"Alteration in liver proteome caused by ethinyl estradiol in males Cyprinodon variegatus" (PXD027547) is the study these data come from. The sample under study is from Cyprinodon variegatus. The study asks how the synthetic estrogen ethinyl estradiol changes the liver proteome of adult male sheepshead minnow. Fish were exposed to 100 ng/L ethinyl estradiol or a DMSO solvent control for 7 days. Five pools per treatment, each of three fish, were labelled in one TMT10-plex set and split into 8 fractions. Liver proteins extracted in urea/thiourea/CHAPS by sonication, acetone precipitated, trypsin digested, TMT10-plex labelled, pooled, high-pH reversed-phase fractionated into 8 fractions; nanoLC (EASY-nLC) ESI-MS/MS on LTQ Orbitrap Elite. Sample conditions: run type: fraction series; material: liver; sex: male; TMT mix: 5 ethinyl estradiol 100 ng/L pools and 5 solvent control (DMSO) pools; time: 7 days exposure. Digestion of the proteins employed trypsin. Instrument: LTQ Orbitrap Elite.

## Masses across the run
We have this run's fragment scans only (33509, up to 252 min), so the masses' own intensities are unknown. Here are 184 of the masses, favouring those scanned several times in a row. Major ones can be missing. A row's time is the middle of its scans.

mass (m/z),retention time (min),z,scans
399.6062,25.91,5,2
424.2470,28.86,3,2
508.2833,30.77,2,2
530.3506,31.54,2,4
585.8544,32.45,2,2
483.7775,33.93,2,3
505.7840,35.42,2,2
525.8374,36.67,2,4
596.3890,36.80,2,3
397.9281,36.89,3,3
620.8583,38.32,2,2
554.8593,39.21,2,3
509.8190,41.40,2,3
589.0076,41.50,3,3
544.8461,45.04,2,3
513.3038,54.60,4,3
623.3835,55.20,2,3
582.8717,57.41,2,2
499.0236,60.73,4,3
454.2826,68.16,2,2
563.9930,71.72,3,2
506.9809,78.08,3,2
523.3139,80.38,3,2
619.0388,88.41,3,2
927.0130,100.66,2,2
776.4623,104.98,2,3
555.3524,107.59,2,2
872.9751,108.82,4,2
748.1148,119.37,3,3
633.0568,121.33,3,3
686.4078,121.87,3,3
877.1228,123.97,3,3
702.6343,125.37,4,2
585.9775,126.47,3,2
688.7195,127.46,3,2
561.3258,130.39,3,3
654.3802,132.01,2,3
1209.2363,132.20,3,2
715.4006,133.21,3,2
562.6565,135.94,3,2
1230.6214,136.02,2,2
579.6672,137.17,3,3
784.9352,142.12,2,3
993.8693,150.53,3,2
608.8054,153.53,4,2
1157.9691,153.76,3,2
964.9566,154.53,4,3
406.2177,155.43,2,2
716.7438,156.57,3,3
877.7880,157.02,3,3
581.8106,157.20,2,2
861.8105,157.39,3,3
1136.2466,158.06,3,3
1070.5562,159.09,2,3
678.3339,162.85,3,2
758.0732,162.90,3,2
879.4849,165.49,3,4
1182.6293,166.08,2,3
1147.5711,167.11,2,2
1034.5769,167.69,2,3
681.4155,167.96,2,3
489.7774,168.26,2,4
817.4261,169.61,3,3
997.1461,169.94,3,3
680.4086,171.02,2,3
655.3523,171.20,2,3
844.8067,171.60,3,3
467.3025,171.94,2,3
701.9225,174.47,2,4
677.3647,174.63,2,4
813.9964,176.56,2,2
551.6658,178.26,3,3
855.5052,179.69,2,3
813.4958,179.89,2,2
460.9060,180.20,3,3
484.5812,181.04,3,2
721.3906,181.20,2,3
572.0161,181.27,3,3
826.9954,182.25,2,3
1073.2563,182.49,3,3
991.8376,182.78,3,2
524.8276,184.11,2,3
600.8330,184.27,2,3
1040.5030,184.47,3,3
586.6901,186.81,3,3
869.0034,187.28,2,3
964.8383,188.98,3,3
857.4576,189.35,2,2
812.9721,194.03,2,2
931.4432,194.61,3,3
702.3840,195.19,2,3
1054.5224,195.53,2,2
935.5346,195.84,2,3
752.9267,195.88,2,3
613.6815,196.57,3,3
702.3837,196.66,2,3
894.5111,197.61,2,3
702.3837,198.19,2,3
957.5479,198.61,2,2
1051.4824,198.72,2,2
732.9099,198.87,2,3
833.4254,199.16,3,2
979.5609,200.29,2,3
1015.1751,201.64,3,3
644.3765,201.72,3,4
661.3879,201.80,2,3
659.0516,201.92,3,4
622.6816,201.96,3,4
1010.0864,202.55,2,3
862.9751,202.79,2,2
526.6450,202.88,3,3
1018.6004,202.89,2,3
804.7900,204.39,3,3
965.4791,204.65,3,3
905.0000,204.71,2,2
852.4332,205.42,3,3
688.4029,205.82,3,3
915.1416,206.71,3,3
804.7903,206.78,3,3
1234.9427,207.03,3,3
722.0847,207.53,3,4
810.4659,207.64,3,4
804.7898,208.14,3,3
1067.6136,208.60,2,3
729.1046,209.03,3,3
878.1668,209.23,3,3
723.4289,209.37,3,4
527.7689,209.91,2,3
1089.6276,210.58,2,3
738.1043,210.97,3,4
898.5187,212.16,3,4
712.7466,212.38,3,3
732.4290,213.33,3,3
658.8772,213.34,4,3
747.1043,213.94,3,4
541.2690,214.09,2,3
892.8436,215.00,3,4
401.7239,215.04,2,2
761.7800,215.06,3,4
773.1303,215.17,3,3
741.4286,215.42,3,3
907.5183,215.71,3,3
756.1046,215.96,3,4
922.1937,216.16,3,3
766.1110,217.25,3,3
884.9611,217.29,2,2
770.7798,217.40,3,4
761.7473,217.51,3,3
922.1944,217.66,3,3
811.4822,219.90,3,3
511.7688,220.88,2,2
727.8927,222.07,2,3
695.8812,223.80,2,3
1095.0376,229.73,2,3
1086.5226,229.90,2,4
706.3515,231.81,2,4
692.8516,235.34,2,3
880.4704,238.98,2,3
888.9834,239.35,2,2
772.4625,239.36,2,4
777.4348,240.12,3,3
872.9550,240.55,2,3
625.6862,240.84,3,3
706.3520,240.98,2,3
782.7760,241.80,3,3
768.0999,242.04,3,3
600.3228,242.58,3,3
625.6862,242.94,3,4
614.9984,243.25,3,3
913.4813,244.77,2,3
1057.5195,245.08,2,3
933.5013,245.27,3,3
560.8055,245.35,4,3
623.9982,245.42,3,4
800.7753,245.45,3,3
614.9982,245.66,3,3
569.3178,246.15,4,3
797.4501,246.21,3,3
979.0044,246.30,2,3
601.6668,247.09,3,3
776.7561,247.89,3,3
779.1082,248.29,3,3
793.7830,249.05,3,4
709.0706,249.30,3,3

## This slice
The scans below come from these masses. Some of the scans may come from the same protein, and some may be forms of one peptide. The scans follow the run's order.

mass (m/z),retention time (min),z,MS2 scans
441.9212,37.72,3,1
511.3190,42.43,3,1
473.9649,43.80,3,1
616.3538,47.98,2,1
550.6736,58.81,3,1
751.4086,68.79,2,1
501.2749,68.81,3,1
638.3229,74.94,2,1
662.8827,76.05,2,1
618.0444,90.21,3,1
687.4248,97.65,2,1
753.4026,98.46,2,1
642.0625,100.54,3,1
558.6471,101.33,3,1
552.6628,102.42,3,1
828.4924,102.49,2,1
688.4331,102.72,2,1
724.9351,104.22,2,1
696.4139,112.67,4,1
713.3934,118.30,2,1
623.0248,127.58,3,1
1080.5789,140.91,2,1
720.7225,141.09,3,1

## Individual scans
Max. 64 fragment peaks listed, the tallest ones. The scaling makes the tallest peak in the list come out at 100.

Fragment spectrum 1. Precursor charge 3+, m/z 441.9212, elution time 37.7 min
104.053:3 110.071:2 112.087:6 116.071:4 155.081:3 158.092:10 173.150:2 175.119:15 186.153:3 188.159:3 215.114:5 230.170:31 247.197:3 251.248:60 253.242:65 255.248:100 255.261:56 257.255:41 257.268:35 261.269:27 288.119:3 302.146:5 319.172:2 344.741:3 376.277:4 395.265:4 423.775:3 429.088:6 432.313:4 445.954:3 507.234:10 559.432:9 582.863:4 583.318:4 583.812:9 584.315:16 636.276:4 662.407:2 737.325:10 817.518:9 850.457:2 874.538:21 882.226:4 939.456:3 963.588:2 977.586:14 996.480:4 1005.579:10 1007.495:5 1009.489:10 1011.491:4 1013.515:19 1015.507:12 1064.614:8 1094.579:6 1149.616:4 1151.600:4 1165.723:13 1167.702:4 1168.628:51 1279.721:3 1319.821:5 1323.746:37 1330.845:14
Proposed peptide: (+229.16)-K(+229.16)TEGMSGR (good, 90%)
From: ATPase family AAA domain containing 3A (A0A3Q2EJQ0)
Matched peaks: 104.053 -> imm M, 112.087 -> imm R-NH3, 158.092 -> y1-NH3, 175.119 -> y1, 215.114 -> y2-NH3, 230.170 -> cleaved tag, 302.146 -> y3-NH3, 319.172 -> y3, 344.741 -> b2++, 507.234 -> y5, 559.432 -> a1, 636.276 -> y6, 737.325 -> y7, 817.518 -> b3, 874.538 -> b4, 977.586 -> a5, 1005.579 -> b5, 1323.746 -> p

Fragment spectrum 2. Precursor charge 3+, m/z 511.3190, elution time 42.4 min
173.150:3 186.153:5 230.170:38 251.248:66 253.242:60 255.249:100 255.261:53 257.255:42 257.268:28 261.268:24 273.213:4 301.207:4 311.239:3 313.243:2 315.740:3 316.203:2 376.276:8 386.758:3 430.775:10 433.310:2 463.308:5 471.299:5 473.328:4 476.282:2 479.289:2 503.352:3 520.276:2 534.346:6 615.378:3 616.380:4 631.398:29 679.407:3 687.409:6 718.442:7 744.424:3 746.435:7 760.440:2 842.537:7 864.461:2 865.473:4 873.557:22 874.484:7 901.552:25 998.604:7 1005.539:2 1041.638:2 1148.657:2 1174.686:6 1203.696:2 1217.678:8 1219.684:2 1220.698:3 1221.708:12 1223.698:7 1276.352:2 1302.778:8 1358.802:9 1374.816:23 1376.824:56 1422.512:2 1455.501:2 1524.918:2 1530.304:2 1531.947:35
Proposed peptide: (+229.16)-AK(+229.16)NEPASK(+229.16) (good, 90%)
From: Scaffold attachment factor B (A0A3Q2FDS9)
Matched peaks: 230.170 -> cleaved tag, 273.213 -> a1, 301.207 -> b1, 316.203 -> y4++, 376.276 -> y1, 386.758 -> b3++, 463.308 -> y2, 534.346 -> y3, 616.380 -> y7++, 631.398 -> y4, 760.440 -> y5, 873.557 -> a4, 874.484 -> y6, 901.552 -> b4, 998.604 -> b5, 1531.947 -> p

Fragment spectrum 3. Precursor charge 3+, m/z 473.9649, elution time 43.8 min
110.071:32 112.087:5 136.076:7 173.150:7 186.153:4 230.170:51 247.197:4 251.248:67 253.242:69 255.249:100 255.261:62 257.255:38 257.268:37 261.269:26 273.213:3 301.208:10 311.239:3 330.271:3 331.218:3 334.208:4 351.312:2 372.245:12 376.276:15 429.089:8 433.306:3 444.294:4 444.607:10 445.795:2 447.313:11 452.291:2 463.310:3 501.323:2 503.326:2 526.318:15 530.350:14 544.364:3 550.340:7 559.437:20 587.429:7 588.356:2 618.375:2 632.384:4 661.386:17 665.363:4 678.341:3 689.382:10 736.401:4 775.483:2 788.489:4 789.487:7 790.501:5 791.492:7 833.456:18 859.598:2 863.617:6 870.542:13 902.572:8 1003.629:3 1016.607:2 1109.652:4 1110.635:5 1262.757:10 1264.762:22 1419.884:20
Proposed peptide: (+229.16)-K(+229.16)PADSSK(+229.16) (good, 90%)
From: Scaffold attachment factor B (A0A3Q2FDS9)
Matched peaks: 230.170 -> cleaved tag, 376.276 -> y1, 463.310 -> y2, 550.340 -> y3, 559.437 -> a1, 587.429 -> b1, 665.363 -> y4, 736.401 -> y5, 833.456 -> y6, 870.542 -> b4, 1419.884 -> p

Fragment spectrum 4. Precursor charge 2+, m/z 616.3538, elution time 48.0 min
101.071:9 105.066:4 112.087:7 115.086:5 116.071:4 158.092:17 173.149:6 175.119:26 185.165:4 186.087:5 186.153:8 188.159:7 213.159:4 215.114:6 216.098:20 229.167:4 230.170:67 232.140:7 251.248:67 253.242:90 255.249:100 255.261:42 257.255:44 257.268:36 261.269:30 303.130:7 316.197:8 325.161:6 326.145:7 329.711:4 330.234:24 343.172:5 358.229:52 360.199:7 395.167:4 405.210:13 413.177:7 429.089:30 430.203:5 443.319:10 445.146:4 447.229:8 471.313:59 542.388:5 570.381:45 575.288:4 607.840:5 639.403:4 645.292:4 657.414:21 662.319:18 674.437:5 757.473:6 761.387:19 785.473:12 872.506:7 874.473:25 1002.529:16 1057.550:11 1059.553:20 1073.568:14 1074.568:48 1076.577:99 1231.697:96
Proposed peptide: (+229.16)-QLVSQSQGR (firm, 99%)
From: E3 UFM1-protein ligase 1 (A0A3Q2CWR1)
Matched peaks: 101.071 -> imm Q, 112.087 -> imm R-NH3, 158.092 -> y1-NH3, 175.119 -> y1, 215.114 -> y2-NH3, 230.170 -> cleaved tag, 232.140 -> y2, 303.130 -> int(SQS), 330.234 -> a1, 343.172 -> y3-NH3, 358.229 -> b1, 360.199 -> y3, 430.203 -> y4-NH3, 443.319 -> a2, 447.229 -> y4, 471.313 -> b2, 542.388 -> a3, 570.381 -> b3, 575.288 -> y5, 607.840 -> p-NH3++, 639.403 -> b4-H2O, 645.292 -> y6-NH3, 657.414 -> b4, 662.319 -> y6, 757.473 -> a5, 761.387 -> y7, 785.473 -> b5, 872.506 -> b6, 874.473 -> y8, 1231.697 -> p

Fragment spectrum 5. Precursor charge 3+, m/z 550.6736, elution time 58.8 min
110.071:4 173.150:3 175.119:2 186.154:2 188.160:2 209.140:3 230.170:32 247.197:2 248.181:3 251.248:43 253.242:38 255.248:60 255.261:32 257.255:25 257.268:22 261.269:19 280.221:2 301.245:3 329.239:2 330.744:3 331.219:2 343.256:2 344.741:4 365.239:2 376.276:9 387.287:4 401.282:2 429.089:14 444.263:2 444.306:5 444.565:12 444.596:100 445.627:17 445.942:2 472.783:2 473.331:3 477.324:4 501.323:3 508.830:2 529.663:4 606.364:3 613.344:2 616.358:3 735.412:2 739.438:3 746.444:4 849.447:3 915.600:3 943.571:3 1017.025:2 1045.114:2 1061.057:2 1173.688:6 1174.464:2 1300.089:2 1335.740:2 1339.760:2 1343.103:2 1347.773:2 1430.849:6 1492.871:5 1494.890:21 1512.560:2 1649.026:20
Proposed peptide: (+229.16)-K(+229.16)TLNEETK(+229.16) (good, 90%)
From: ATPase family AAA domain containing 3A (A0A3Q2EJQ0)
Matched peaks: 230.170 -> cleaved tag, 344.741 -> b2++, 376.276 -> y1, 401.282 -> b3++, 477.324 -> y2, 606.364 -> y3, 735.412 -> y4, 849.447 -> y5, 915.600 -> b4, 1173.688 -> b6

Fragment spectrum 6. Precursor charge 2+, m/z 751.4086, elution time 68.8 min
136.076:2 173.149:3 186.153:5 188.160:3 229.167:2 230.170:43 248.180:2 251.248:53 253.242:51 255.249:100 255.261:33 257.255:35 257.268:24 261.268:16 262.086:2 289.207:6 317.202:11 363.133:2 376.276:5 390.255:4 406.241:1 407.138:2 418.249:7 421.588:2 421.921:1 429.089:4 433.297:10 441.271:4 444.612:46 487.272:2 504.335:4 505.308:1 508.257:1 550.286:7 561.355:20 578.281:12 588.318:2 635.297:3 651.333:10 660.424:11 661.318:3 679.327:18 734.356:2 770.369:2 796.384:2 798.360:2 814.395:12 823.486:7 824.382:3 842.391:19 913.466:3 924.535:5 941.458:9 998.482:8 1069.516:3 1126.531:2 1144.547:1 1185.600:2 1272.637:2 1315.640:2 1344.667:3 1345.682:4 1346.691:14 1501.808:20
Proposed peptide: (+229.16)-STC(+57.02)TYVGAGK(+229.16) (firm, 99%)
From: GMP reductase (GMPR, A0A3Q2DZ84)
Matched peaks: 136.076 -> imm Y, 230.170 -> cleaved tag, 289.207 -> a1, 317.202 -> b1, 363.133 -> int(TC(+57.02)T), 376.276 -> y1, 390.255 -> a2, 418.249 -> b2, 433.297 -> y2, 504.335 -> y3, 550.286 -> a3, 561.355 -> y4, 578.281 -> b3, 651.333 -> a4, 660.424 -> y5, 661.318 -> b4-H2O, 679.327 -> b4, 814.395 -> a5, 823.486 -> y6, 824.382 -> b5-H2O, 842.391 -> b5, 913.466 -> a6, 924.535 -> y7, 941.458 -> b6, 998.482 -> b7, 1069.516 -> b8, 1126.531 -> b9, 1501.808 -> p

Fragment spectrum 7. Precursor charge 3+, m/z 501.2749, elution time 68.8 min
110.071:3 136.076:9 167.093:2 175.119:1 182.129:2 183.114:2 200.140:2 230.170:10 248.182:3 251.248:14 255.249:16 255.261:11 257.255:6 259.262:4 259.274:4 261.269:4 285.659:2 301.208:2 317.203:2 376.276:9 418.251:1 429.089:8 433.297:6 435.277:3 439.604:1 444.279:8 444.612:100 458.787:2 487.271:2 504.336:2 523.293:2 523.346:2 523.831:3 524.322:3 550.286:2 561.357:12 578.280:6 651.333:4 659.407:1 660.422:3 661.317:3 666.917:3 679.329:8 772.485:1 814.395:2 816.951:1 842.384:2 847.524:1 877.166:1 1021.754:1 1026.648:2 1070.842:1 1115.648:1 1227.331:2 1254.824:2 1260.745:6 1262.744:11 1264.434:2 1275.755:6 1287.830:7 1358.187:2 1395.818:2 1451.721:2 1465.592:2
The same neutral mass as scan 6, in a different charge state and at about the same time. Shared peaks include scan 6's b2, b3, b4, y1, y2, y3, y4 and y5.
Proposed peptide: (+229.16)-STC(+57.02)TYVGAGK(+229.16) (firm, 99%)
From: GMP reductase (GMPR, A0A3Q2DZ84)
Matched peaks: 136.076 -> imm Y, 230.170 -> cleaved tag, 317.203 -> b1, 376.276 -> y1, 418.251 -> b2, 433.297 -> y2, 504.336 -> y3, 550.286 -> a3, 561.357 -> y4, 578.280 -> b3, 651.333 -> a4, 660.422 -> y5, 661.317 -> b4-H2O, 679.329 -> b4

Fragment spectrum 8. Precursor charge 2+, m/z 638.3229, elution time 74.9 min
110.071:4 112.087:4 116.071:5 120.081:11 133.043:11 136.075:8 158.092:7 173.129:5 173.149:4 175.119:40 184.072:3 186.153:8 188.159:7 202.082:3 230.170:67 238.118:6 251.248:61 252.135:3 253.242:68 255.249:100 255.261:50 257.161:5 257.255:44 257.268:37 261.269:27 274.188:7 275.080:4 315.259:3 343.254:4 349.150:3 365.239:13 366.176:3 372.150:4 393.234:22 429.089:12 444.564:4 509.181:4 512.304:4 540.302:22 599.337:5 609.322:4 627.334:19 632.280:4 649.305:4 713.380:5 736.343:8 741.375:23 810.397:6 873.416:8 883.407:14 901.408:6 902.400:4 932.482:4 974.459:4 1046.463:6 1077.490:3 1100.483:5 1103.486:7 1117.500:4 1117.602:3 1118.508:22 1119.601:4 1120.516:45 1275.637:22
Proposed peptide: (+229.16)-YFSNC(+57.02)TVR (firm, 99%)
From: Dehydrogenase/reductase (SDR family) member 13b.1 (A0A3Q2DP90)
Matched peaks: 112.087 -> imm R-NH3, 120.081 -> imm F, 133.043 -> imm C(cam), 136.075 -> imm Y, 158.092 -> y1-NH3, 175.119 -> y1, 230.170 -> cleaved tag, 257.161 -> y2-NH3, 274.188 -> y2, 349.150 -> int(FSN), 365.239 -> a1, 393.234 -> b1, 509.181 -> int(FSNC(+57.02)), 512.304 -> a2, 540.302 -> b2, 599.337 -> a3, 609.322 -> b3-H2O, 627.334 -> b3, 632.280 -> y5-NH3, 649.305 -> y5, 713.380 -> a4, 736.343 -> y6, 741.375 -> b4, 873.416 -> a5, 883.407 -> y7, 901.408 -> b5, 1275.637 -> p

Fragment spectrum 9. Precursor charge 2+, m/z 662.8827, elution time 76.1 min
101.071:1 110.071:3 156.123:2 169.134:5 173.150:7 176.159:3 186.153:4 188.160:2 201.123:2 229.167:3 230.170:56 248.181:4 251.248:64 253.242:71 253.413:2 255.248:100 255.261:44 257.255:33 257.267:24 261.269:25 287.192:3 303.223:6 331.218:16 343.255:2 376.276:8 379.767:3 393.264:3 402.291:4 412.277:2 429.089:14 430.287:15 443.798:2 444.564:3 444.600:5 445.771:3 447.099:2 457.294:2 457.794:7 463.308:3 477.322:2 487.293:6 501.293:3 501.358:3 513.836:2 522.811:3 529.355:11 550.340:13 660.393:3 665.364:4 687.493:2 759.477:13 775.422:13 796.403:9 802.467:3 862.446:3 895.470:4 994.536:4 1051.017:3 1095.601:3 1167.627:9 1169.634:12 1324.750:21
Proposed peptide: (+229.16)-TVVMDSSK(+229.16) (firm, 99%)
From: Scaffold attachment factor B (A0A3Q2FDS9)
Matched peaks: 230.170 -> cleaved tag, 303.223 -> a1, 331.218 -> b1, 376.276 -> y1, 402.291 -> a2, 412.277 -> b2-H2O, 430.287 -> b2, 463.308 -> y2, 501.358 -> a3, 529.355 -> b3, 550.340 -> y3, 660.393 -> b4, 665.364 -> y4, 775.422 -> b5, 796.403 -> y5, 862.446 -> b6, 895.470 -> y6, 994.536 -> y7, 1324.750 -> p

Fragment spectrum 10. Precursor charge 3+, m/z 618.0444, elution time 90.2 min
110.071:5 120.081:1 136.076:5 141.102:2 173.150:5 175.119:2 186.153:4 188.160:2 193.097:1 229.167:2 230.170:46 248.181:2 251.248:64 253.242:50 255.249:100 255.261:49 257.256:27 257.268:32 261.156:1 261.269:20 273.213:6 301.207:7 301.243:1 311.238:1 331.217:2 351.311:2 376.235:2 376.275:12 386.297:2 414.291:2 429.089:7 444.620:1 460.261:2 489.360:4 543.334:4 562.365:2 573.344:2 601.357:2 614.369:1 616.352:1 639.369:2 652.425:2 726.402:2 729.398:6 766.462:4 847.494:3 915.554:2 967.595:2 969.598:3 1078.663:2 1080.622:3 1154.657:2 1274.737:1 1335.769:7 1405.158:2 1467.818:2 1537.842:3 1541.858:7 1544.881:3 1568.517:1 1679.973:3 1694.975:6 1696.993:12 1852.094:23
Proposed peptide: (+229.16)-ALEADK(+229.16)NYIK(+229.16) (good, 90%)
From: Serine/threonine-protein phosphatase (A0A3Q2CS60)
Matched peaks: 136.076 -> imm Y, 230.170 -> cleaved tag, 273.213 -> a1, 301.207 -> b1, 376.275 -> y1, 386.297 -> a2, 414.291 -> b2, 489.360 -> y2, 543.334 -> b3, 562.365 -> y5++, 614.369 -> b4, 652.425 -> y3, 729.398 -> b5, 766.462 -> y4

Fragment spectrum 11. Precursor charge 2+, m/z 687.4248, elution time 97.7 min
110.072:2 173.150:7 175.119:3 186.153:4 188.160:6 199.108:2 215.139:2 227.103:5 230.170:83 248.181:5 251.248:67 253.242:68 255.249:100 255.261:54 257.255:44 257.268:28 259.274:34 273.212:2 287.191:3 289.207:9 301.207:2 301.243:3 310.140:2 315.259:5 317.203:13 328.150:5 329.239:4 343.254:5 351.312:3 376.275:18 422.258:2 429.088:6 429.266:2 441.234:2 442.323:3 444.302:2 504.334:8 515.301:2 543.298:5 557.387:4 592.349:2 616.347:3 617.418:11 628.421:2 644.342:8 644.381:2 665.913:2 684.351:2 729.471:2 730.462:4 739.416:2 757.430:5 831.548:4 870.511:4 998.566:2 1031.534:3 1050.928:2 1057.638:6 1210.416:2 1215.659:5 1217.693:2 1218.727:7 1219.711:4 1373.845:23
Proposed peptide: (+229.16)-SPETILQK(+229.16) (good, 90%)
From: Eukaryotic translation initiation factor 2 subunit 2 (A0A3Q2C880)
Matched peaks: 230.170 -> cleaved tag, 289.207 -> a1, 317.203 -> b1, 376.275 -> y1, 504.334 -> y2, 515.301 -> a3, 543.298 -> b3, 616.347 -> a4, 617.418 -> y3, 644.342 -> b4, 739.416 -> b5-H2O, 757.430 -> b5, 831.548 -> y5, 870.511 -> b6, 998.566 -> b7, 1057.638 -> y7, 1373.845 -> p

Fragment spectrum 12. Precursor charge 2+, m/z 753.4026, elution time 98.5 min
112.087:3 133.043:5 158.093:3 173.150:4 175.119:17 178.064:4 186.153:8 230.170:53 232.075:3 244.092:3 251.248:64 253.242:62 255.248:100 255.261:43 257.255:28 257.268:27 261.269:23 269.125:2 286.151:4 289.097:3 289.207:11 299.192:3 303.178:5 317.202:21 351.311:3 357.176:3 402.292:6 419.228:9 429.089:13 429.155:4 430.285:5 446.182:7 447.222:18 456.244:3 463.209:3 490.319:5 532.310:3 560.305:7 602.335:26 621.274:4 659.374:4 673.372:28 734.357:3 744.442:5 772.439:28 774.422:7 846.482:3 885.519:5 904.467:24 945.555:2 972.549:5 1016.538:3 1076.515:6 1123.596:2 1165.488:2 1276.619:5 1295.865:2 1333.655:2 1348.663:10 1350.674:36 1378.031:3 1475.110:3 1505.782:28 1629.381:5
Proposed peptide: (+229.16)-SIGDAVLSAC(+57.02)QR (firm, 99%)
From: Formiminotransferase cyclodeaminase N-terminal like 1 (A0A3Q2CLC2)
Matched peaks: 112.087 -> imm R-NH3, 133.043 -> imm C(cam), 158.093 -> y1-NH3, 175.119 -> y1, 230.170 -> cleaved tag, 244.092 -> int(GDA), 286.151 -> y2-NH3, 289.207 -> a1, 303.178 -> y2, 317.202 -> b1, 357.176 -> int(IGDA), 402.292 -> a2, 430.285 -> b2, 446.182 -> y3-NH3, 463.209 -> y3, 602.335 -> b4, 621.274 -> y5, 673.372 -> b5, 734.357 -> y6, 744.442 -> a6, 772.439 -> b6, 885.519 -> b7, 904.467 -> y8, 972.549 -> b8, 1076.515 -> y10

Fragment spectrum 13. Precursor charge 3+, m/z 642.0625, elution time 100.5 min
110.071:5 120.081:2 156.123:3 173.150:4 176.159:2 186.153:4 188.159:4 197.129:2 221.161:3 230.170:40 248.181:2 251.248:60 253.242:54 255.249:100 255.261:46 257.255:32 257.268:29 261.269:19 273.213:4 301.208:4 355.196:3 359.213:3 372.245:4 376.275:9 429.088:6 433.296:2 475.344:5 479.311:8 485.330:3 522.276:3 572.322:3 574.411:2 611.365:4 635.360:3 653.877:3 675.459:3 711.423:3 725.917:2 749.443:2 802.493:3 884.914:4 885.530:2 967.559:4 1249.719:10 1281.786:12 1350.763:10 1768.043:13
Proposed peptide: (+229.16)-AALK(+229.16)DYETVVK(+229.16) (good, 90%)
From: Serine/threonine-protein phosphatase (A0A3Q2CS60)
Matched peaks: 230.170 -> cleaved tag, 273.213 -> a1, 301.208 -> b1, 372.245 -> b2, 376.275 -> y1, 475.344 -> y2, 479.311 -> b5++, 485.330 -> b3, 574.411 -> y3, 675.459 -> y4, 711.423 -> y8-H2O++, 967.559 -> y6, 1249.719 -> b7, 1350.763 -> b8

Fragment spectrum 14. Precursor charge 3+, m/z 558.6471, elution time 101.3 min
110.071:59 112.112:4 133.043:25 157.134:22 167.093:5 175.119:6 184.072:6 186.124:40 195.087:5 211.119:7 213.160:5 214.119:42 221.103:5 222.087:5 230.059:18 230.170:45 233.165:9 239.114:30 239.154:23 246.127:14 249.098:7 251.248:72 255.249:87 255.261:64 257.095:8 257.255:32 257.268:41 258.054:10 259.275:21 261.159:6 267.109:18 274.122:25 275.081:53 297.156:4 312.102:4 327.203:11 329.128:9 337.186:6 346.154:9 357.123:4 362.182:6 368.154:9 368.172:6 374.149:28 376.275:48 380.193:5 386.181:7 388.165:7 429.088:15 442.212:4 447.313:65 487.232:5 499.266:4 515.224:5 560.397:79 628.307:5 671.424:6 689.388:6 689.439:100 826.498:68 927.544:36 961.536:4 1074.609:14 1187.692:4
Proposed peptide: LC(+57.02)NVLFTHELAK(+229.16) (firm, 99%)
From: Dehydrogenase/reductase (SDR family) member 13b.1 (A0A3Q2DP90)
Matched peaks: 110.071 -> imm H, 133.043 -> imm C(cam), 230.170 -> cleaved tag, 246.127 -> a2, 274.122 -> b2, 327.203 -> int(NVL), 362.182 -> int(HEL-H2O), 368.154 -> int(THE), 368.172 -> int(FTH-H2O), 374.149 -> int(C(+57.02)NV), 376.275 -> y1, 380.193 -> int(HEL), 386.181 -> int(FTH), 388.165 -> b3, 447.313 -> y2, 487.232 -> b4, 499.266 -> int(LFTH), 515.224 -> int(FTHE), 560.397 -> y3, 671.424 -> y4-H2O, 689.439 -> y4, 826.498 -> y5, 927.544 -> y6, 1074.609 -> y7, 1187.692 -> y8

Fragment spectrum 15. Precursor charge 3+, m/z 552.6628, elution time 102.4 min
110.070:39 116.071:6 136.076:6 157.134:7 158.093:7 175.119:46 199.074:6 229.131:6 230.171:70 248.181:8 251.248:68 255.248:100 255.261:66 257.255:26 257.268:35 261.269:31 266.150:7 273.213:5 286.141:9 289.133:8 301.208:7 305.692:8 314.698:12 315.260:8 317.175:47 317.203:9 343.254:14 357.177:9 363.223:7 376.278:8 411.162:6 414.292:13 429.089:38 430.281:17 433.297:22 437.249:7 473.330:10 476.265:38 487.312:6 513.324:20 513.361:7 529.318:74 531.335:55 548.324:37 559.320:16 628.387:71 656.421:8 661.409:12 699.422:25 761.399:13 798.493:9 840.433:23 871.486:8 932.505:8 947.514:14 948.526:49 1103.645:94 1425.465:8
Proposed peptide: (+229.16)-SLTPPAAGAIDGK(+229.16) (firm, 99%)
From: ATPase family AAA domain containing 3A (A0A3Q2EJQ0)
Matched peaks: 230.171 -> cleaved tag, 266.150 -> y3-NH3++, 317.203 -> b1, 376.278 -> y1, 433.297 -> y2, 513.324 -> b3-H2O, 531.335 -> b3, 548.324 -> y3, 628.387 -> b4, 661.409 -> y4
Likely co-fragmented peptide: (+229.16)-ALDVWGSHEALAR/3 at m/z 551.97, with 175.119 -> y1, 414.292 -> b2, 430.281 -> y4, 529.318 -> b3, 559.320 -> y5, 840.433 -> y8, 871.486 -> b6

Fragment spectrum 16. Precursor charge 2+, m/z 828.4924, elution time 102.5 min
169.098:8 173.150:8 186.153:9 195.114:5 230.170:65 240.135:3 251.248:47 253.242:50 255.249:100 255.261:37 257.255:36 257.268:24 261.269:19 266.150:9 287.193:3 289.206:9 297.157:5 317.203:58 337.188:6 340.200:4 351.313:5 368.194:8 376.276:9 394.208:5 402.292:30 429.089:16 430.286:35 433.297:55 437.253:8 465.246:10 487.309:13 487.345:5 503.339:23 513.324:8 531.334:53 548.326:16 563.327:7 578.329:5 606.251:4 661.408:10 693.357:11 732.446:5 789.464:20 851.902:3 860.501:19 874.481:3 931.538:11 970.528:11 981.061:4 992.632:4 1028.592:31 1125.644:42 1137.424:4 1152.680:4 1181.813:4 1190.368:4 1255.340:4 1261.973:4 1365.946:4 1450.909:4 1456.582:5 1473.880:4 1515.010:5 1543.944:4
Same neutral mass as scan 15, in a different charge state and at about the same time. Recurring here: that scan's b1, b3, y1, y2, y3 and y4.
Proposed peptide: (+229.16)-SLTPPAAGAIDGK(+229.16) (firm, 99%)
From: ATPase family AAA domain containing 3A (A0A3Q2EJQ0)
Matched peaks: 169.098 -> int(PA), 195.114 -> int(PP), 230.170 -> cleaved tag, 240.135 -> int(PAA), 266.150 -> int(PPA), 289.206 -> a1, 297.157 -> int(PAAG), 317.203 -> b1, 337.188 -> int(PPAA), 368.194 -> int(PAAGA), 376.276 -> y1, 394.208 -> int(PPAAG), 402.292 -> a2, 430.286 -> b2, 433.297 -> y2, 465.246 -> int(PPAAGA), 503.339 -> a3, 513.324 -> b3-H2O, 531.334 -> b3, 548.326 -> y3, 563.327 -> y10++, 661.408 -> y4, 732.446 -> y5, 789.464 -> y6, 860.501 -> y7, 931.538 -> y8, 1028.592 -> y9, 1125.644 -> y10

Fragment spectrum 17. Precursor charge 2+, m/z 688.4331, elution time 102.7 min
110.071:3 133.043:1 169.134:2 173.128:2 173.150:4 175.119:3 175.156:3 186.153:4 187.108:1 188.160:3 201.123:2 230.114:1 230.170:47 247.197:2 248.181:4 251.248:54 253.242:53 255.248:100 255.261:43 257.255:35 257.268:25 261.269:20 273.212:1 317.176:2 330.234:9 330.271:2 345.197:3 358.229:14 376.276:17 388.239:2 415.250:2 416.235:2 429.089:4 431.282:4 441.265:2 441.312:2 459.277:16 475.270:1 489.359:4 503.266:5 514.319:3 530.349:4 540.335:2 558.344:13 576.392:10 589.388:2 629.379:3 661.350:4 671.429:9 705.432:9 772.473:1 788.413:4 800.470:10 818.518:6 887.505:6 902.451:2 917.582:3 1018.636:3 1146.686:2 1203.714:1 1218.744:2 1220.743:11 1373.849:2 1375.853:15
Proposed peptide: (+229.16)-QTVLESIK(+229.16) (firm, 99%)
From: ATPase family AAA domain containing 3A (A0A3Q2EJQ0)
Matched peaks: 230.170 -> cleaved tag, 330.234 -> a1, 358.229 -> b1, 376.276 -> y1, 431.282 -> a2, 441.265 -> b2-H2O, 459.277 -> b2, 489.359 -> y2, 530.349 -> a3, 540.335 -> b3-H2O, 558.344 -> b3, 576.392 -> y3, 671.429 -> b4, 705.432 -> y4, 772.473 -> a5, 800.470 -> b5, 818.518 -> y5, 887.505 -> b6, 917.582 -> y6, 1018.636 -> y7, 1375.853 -> p
Likely co-fragmented peptide: (+229.16)-DASWVNVK(+229.16)/2 at m/z 688.90, with 416.235 -> b2, 503.266 -> b3, 589.388 -> y3, 788.413 -> b5, 902.451 -> b6

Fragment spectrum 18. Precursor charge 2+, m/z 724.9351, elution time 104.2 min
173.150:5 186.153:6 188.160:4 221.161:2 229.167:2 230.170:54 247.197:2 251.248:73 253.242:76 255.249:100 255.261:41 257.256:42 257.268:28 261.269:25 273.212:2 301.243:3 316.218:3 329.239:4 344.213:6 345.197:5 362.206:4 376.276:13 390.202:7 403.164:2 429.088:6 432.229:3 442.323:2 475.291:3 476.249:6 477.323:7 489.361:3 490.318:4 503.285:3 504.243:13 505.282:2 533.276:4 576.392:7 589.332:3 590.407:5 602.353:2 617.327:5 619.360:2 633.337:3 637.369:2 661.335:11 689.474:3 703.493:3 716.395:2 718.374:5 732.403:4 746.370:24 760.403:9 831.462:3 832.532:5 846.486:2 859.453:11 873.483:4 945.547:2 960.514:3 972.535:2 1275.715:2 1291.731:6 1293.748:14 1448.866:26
Proposed peptide: (+229.16)-NC(+57.02)IEIITK(+229.16) (good, 90%)
From: E3 UFM1-protein ligase 1 (A0A3Q2CWR1)
Matched peaks: 230.170 -> cleaved tag, 316.218 -> a1, 344.213 -> b1, 376.276 -> y1, 476.249 -> a2, 477.323 -> y2, 504.243 -> b2, 589.332 -> a3, 590.407 -> y3, 617.327 -> b3, 703.493 -> y4, 718.374 -> a4, 746.370 -> b4, 831.462 -> a5, 832.532 -> y5, 859.453 -> b5, 972.535 -> b6
Likely co-fragmented peptide: (+229.16)-DSTQVLSLK(+229.16)/2 at m/z 724.94, with 432.229 -> b2, 489.361 -> y2, 533.276 -> b3, 576.392 -> y3, 661.335 -> b4, 689.474 -> y4, 760.403 -> b5, 873.483 -> b6, 960.514 -> b7

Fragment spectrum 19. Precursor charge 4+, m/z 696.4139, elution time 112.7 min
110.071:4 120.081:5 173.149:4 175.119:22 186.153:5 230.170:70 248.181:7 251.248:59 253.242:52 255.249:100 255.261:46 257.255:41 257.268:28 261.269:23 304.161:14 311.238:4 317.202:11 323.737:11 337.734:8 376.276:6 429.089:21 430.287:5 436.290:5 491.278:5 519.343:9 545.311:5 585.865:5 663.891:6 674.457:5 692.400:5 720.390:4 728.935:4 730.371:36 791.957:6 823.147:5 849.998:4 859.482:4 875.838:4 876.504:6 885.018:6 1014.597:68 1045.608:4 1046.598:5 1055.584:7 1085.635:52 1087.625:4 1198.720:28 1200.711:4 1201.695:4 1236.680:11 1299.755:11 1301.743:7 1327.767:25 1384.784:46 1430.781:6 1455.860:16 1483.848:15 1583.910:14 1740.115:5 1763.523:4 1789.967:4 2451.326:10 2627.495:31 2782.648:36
Proposed peptide: (+229.16)-SK(+229.16)PQDALEGVVLK(+229.16)PSLEER (firm, 99%)
From: ATPase family AAA domain containing 3A (A0A3Q2EJQ0)
Matched peaks: 175.119 -> y1, 230.170 -> cleaved tag, 304.161 -> y2, 317.202 -> b1, 337.734 -> b2++, 674.457 -> b2, 730.371 -> y6, 791.957 -> b11++, 876.504 -> y14-NH3++, 885.018 -> y14++, 1014.597 -> b5, 1085.635 -> b6, 1087.625 -> y7, 1198.720 -> b7, 1200.711 -> y8, 1327.767 -> b8, 1384.784 -> b9, 1455.860 -> y11, 1483.848 -> b10

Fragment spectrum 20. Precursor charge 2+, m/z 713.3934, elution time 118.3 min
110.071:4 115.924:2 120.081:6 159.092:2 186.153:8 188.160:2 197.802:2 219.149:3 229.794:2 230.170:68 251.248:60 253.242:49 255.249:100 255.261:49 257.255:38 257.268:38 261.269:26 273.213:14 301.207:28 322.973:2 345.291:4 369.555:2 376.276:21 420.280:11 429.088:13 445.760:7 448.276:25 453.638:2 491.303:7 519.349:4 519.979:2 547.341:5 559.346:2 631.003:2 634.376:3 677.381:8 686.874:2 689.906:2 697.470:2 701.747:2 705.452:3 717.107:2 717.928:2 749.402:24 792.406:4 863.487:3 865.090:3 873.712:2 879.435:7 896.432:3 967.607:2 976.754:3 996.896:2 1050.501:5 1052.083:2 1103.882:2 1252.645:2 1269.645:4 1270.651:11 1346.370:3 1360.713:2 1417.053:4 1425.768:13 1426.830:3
Proposed peptide: (+229.16)-AFVSDWDK(+229.16) (firm, 99%)
From: ATPase family AAA domain containing 3A (A0A3Q2EJQ0)
Matched peaks: 120.081 -> imm F, 159.092 -> imm W, 230.170 -> cleaved tag, 273.213 -> a1, 301.207 -> b1, 376.276 -> y1, 420.280 -> a2, 448.276 -> b2, 491.303 -> y2, 519.349 -> a3, 547.341 -> b3, 634.376 -> b4, 677.381 -> y3, 749.402 -> b5, 792.406 -> y4, 879.435 -> y5, 1050.501 -> b7, 1425.768 -> p

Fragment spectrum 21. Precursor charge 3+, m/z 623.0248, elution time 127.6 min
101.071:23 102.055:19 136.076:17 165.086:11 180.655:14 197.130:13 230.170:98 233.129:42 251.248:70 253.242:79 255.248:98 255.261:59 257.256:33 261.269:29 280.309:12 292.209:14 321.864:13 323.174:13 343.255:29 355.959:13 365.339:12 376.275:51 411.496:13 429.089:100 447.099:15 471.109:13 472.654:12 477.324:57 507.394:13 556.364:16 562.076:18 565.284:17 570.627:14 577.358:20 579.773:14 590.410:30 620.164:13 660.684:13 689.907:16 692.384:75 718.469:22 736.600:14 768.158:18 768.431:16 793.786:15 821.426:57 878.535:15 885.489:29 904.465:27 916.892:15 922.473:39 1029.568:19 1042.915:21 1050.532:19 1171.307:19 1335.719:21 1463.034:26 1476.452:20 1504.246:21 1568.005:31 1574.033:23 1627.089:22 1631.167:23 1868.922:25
Proposed peptide: (+229.16)-LFSDETQVQITK(+229.16) (firm, 99%)
From: E3 UFM1-protein ligase 1 (A0A3Q2CWR1)
Matched peaks: 101.071 -> imm Q, 102.055 -> imm E, 230.170 -> cleaved tag, 343.255 -> b1, 376.275 -> y1, 477.324 -> y2, 577.358 -> b3, 590.410 -> y3, 692.384 -> b4, 718.469 -> y4, 821.426 -> b5, 904.465 -> b6-H2O, 922.473 -> b6, 1050.532 -> b7

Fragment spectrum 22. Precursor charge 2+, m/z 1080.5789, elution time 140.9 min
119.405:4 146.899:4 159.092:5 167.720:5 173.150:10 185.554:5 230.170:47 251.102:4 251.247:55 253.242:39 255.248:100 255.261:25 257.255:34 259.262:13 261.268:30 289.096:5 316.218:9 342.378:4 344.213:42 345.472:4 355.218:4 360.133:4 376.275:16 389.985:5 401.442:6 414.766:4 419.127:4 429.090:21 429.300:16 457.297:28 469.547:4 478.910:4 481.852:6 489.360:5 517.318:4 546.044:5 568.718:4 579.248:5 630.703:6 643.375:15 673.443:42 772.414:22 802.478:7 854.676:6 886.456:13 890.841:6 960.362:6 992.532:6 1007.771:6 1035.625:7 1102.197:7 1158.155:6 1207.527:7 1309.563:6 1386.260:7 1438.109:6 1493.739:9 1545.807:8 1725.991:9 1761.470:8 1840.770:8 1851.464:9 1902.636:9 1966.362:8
Proposed peptide: (+229.16)-NIWENAC(+57.02)QLEPSLK(+229.16) (firm, 99%)
From: D-amino-acid oxidase (A0A3Q2DJQ6)
Matched peaks: 159.092 -> imm W, 230.170 -> cleaved tag, 316.218 -> a1, 344.213 -> b1, 360.133 -> int(AC(+57.02)Q), 376.275 -> y1, 429.300 -> a2, 457.297 -> b2, 489.360 -> y2, 643.375 -> b3, 673.443 -> y4, 772.414 -> b4, 802.478 -> y5, 886.456 -> b5

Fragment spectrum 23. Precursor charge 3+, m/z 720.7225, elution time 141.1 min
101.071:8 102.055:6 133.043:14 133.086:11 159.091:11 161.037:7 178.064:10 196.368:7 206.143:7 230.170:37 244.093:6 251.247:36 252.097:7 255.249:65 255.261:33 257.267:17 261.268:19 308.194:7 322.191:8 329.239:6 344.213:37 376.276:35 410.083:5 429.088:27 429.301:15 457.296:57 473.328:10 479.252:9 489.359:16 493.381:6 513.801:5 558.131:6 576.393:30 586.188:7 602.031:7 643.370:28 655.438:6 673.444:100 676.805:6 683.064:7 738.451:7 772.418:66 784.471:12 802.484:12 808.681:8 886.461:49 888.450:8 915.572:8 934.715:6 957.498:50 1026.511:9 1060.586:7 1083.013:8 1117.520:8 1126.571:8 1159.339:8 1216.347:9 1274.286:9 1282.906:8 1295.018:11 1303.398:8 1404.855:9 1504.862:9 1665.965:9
Same neutral mass as scan 22, at another charge and at about the same time. The peaks in common include that scan's b2, b3, b4, b5, y1, y2, y4 and y5.
Proposed peptide: (+229.16)-NIWENAC(+57.02)QLEPSLK(+229.16) (firm, 99%)
From: D-amino-acid oxidase (A0A3Q2DJQ6)
Matched peaks: 101.071 -> imm Q, 102.055 -> imm E, 133.043 -> imm C(cam), 159.091 -> imm W, 230.170 -> cleaved tag, 244.093 -> int(EN), 344.213 -> b1, 376.276 -> y1, 429.301 -> a2, 457.296 -> b2, 489.359 -> y2, 513.801 -> y7-NH3++, 576.393 -> y3, 643.370 -> b3, 655.438 -> y4-H2O, 673.444 -> y4, 772.418 -> b4, 784.471 -> y5-H2O, 802.484 -> y5, 886.461 -> b5, 915.572 -> y6, 957.498 -> b6, 1117.520 -> b7

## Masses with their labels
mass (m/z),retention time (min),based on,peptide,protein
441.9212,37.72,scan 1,(+229.16)-K(+229.16)TEGMSGR,ATPase family AAA domain containing 3A (A0A3Q2EJQ0)
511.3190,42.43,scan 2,(+229.16)-AK(+229.16)NEPASK(+229.16),Scaffold attachment factor B (A0A3Q2FDS9)
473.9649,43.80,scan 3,(+229.16)-K(+229.16)PADSSK(+229.16),Scaffold attachment factor B (A0A3Q2FDS9)
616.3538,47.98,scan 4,(+229.16)-QLVSQSQGR,E3 UFM1-protein ligase 1 (A0A3Q2CWR1)
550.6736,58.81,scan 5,(+229.16)-K(+229.16)TLNEETK(+229.16),ATPase family AAA domain containing 3A (A0A3Q2EJQ0)
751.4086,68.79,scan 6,(+229.16)-STC(+57.02)TYVGAGK(+229.16),GMPR
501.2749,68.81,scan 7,(+229.16)-STC(+57.02)TYVGAGK(+229.16),GMPR
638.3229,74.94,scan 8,(+229.16)-YFSNC(+57.02)TVR,Dehydrogenase/reductase (SDR family) member 13b.1 (A0A3Q2DP90)
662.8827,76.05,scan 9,(+229.16)-TVVMDSSK(+229.16),Scaffold attachment factor B (A0A3Q2FDS9)
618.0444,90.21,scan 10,(+229.16)-ALEADK(+229.16)NYIK(+229.16),Serine/threonine-protein phosphatase (A0A3Q2CS60)
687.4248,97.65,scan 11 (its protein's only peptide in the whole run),(+229.16)-SPETILQK(+229.16),Eukaryotic translation initiation factor 2 subunit 2 (A0A3Q2C880) (rests on one peptide)
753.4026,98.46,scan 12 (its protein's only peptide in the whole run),(+229.16)-SIGDAVLSAC(+57.02)QR,Formiminotransferase cyclodeaminase N-terminal like 1 (A0A3Q2CLC2) (rests on one peptide)
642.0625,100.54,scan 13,(+229.16)-AALK(+229.16)DYETVVK(+229.16),Serine/threonine-protein phosphatase (A0A3Q2CS60)
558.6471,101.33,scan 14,LC(+57.02)NVLFTHELAK(+229.16),Dehydrogenase/reductase (SDR family) member 13b.1 (A0A3Q2DP90)
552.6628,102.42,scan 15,(+229.16)-SLTPPAAGAIDGK(+229.16),ATPase family AAA domain containing 3A (A0A3Q2EJQ0)
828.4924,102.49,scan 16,(+229.16)-SLTPPAAGAIDGK(+229.16),ATPase family AAA domain containing 3A (A0A3Q2EJQ0)
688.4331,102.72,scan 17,(+229.16)-QTVLESIK(+229.16),ATPase family AAA domain containing 3A (A0A3Q2EJQ0)
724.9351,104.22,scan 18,(+229.16)-NC(+57.02)IEIITK(+229.16),E3 UFM1-protein ligase 1 (A0A3Q2CWR1)
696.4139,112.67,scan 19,(+229.16)-SK(+229.16)PQDALEGVVLK(+229.16)PSLEER,ATPase family AAA domain containing 3A (A0A3Q2EJQ0)
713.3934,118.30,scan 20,(+229.16)-AFVSDWDK(+229.16),ATPase family AAA domain containing 3A (A0A3Q2EJQ0)
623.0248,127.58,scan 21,(+229.16)-LFSDETQVQITK(+229.16),E3 UFM1-protein ligase 1 (A0A3Q2CWR1)
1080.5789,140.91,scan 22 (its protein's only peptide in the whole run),(+229.16)-NIWENAC(+57.02)QLEPSLK(+229.16),D-amino-acid oxidase (A0A3Q2DJQ6) (rests on one peptide)
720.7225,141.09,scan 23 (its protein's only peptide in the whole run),(+229.16)-NIWENAC(+57.02)QLEPSLK(+229.16),D-amino-acid oxidase (A0A3Q2DJQ6) (rests on one peptide)

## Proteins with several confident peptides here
- Scans 1, 5, 15, 16, 17, 19 and 20: 6 peptides of ATPase family AAA domain containing 3A (A0A3Q2EJQ0). These scans cover residues 112-119, 215-222, 234-241, 304-322, 516-523 and 576-588 of its 663 residues.
- Scans 2, 3 and 9: 3 peptides of Scaffold attachment factor B (A0A3Q2FDS9). These scans cover residues 395-409 and 438-445 of its 745 residues.
- Scans 4, 18 and 21: 3 peptides of E3 UFM1-protein ligase 1 (A0A3Q2CWR1). These scans cover residues 31-38, 531-542 and 682-690 of its 736 residues.
- Scans 8 and 14: 2 peptides of Dehydrogenase/reductase (SDR family) member 13b.1 (A0A3Q2DP90). These scans cover residues 206-217 and 284-291 of its 316 residues.
- Scans 10 and 13: 2 peptides of Serine/threonine-protein phosphatase (A0A3Q2CS60). These scans cover residues 68-77 and 94-104 of its 513 residues.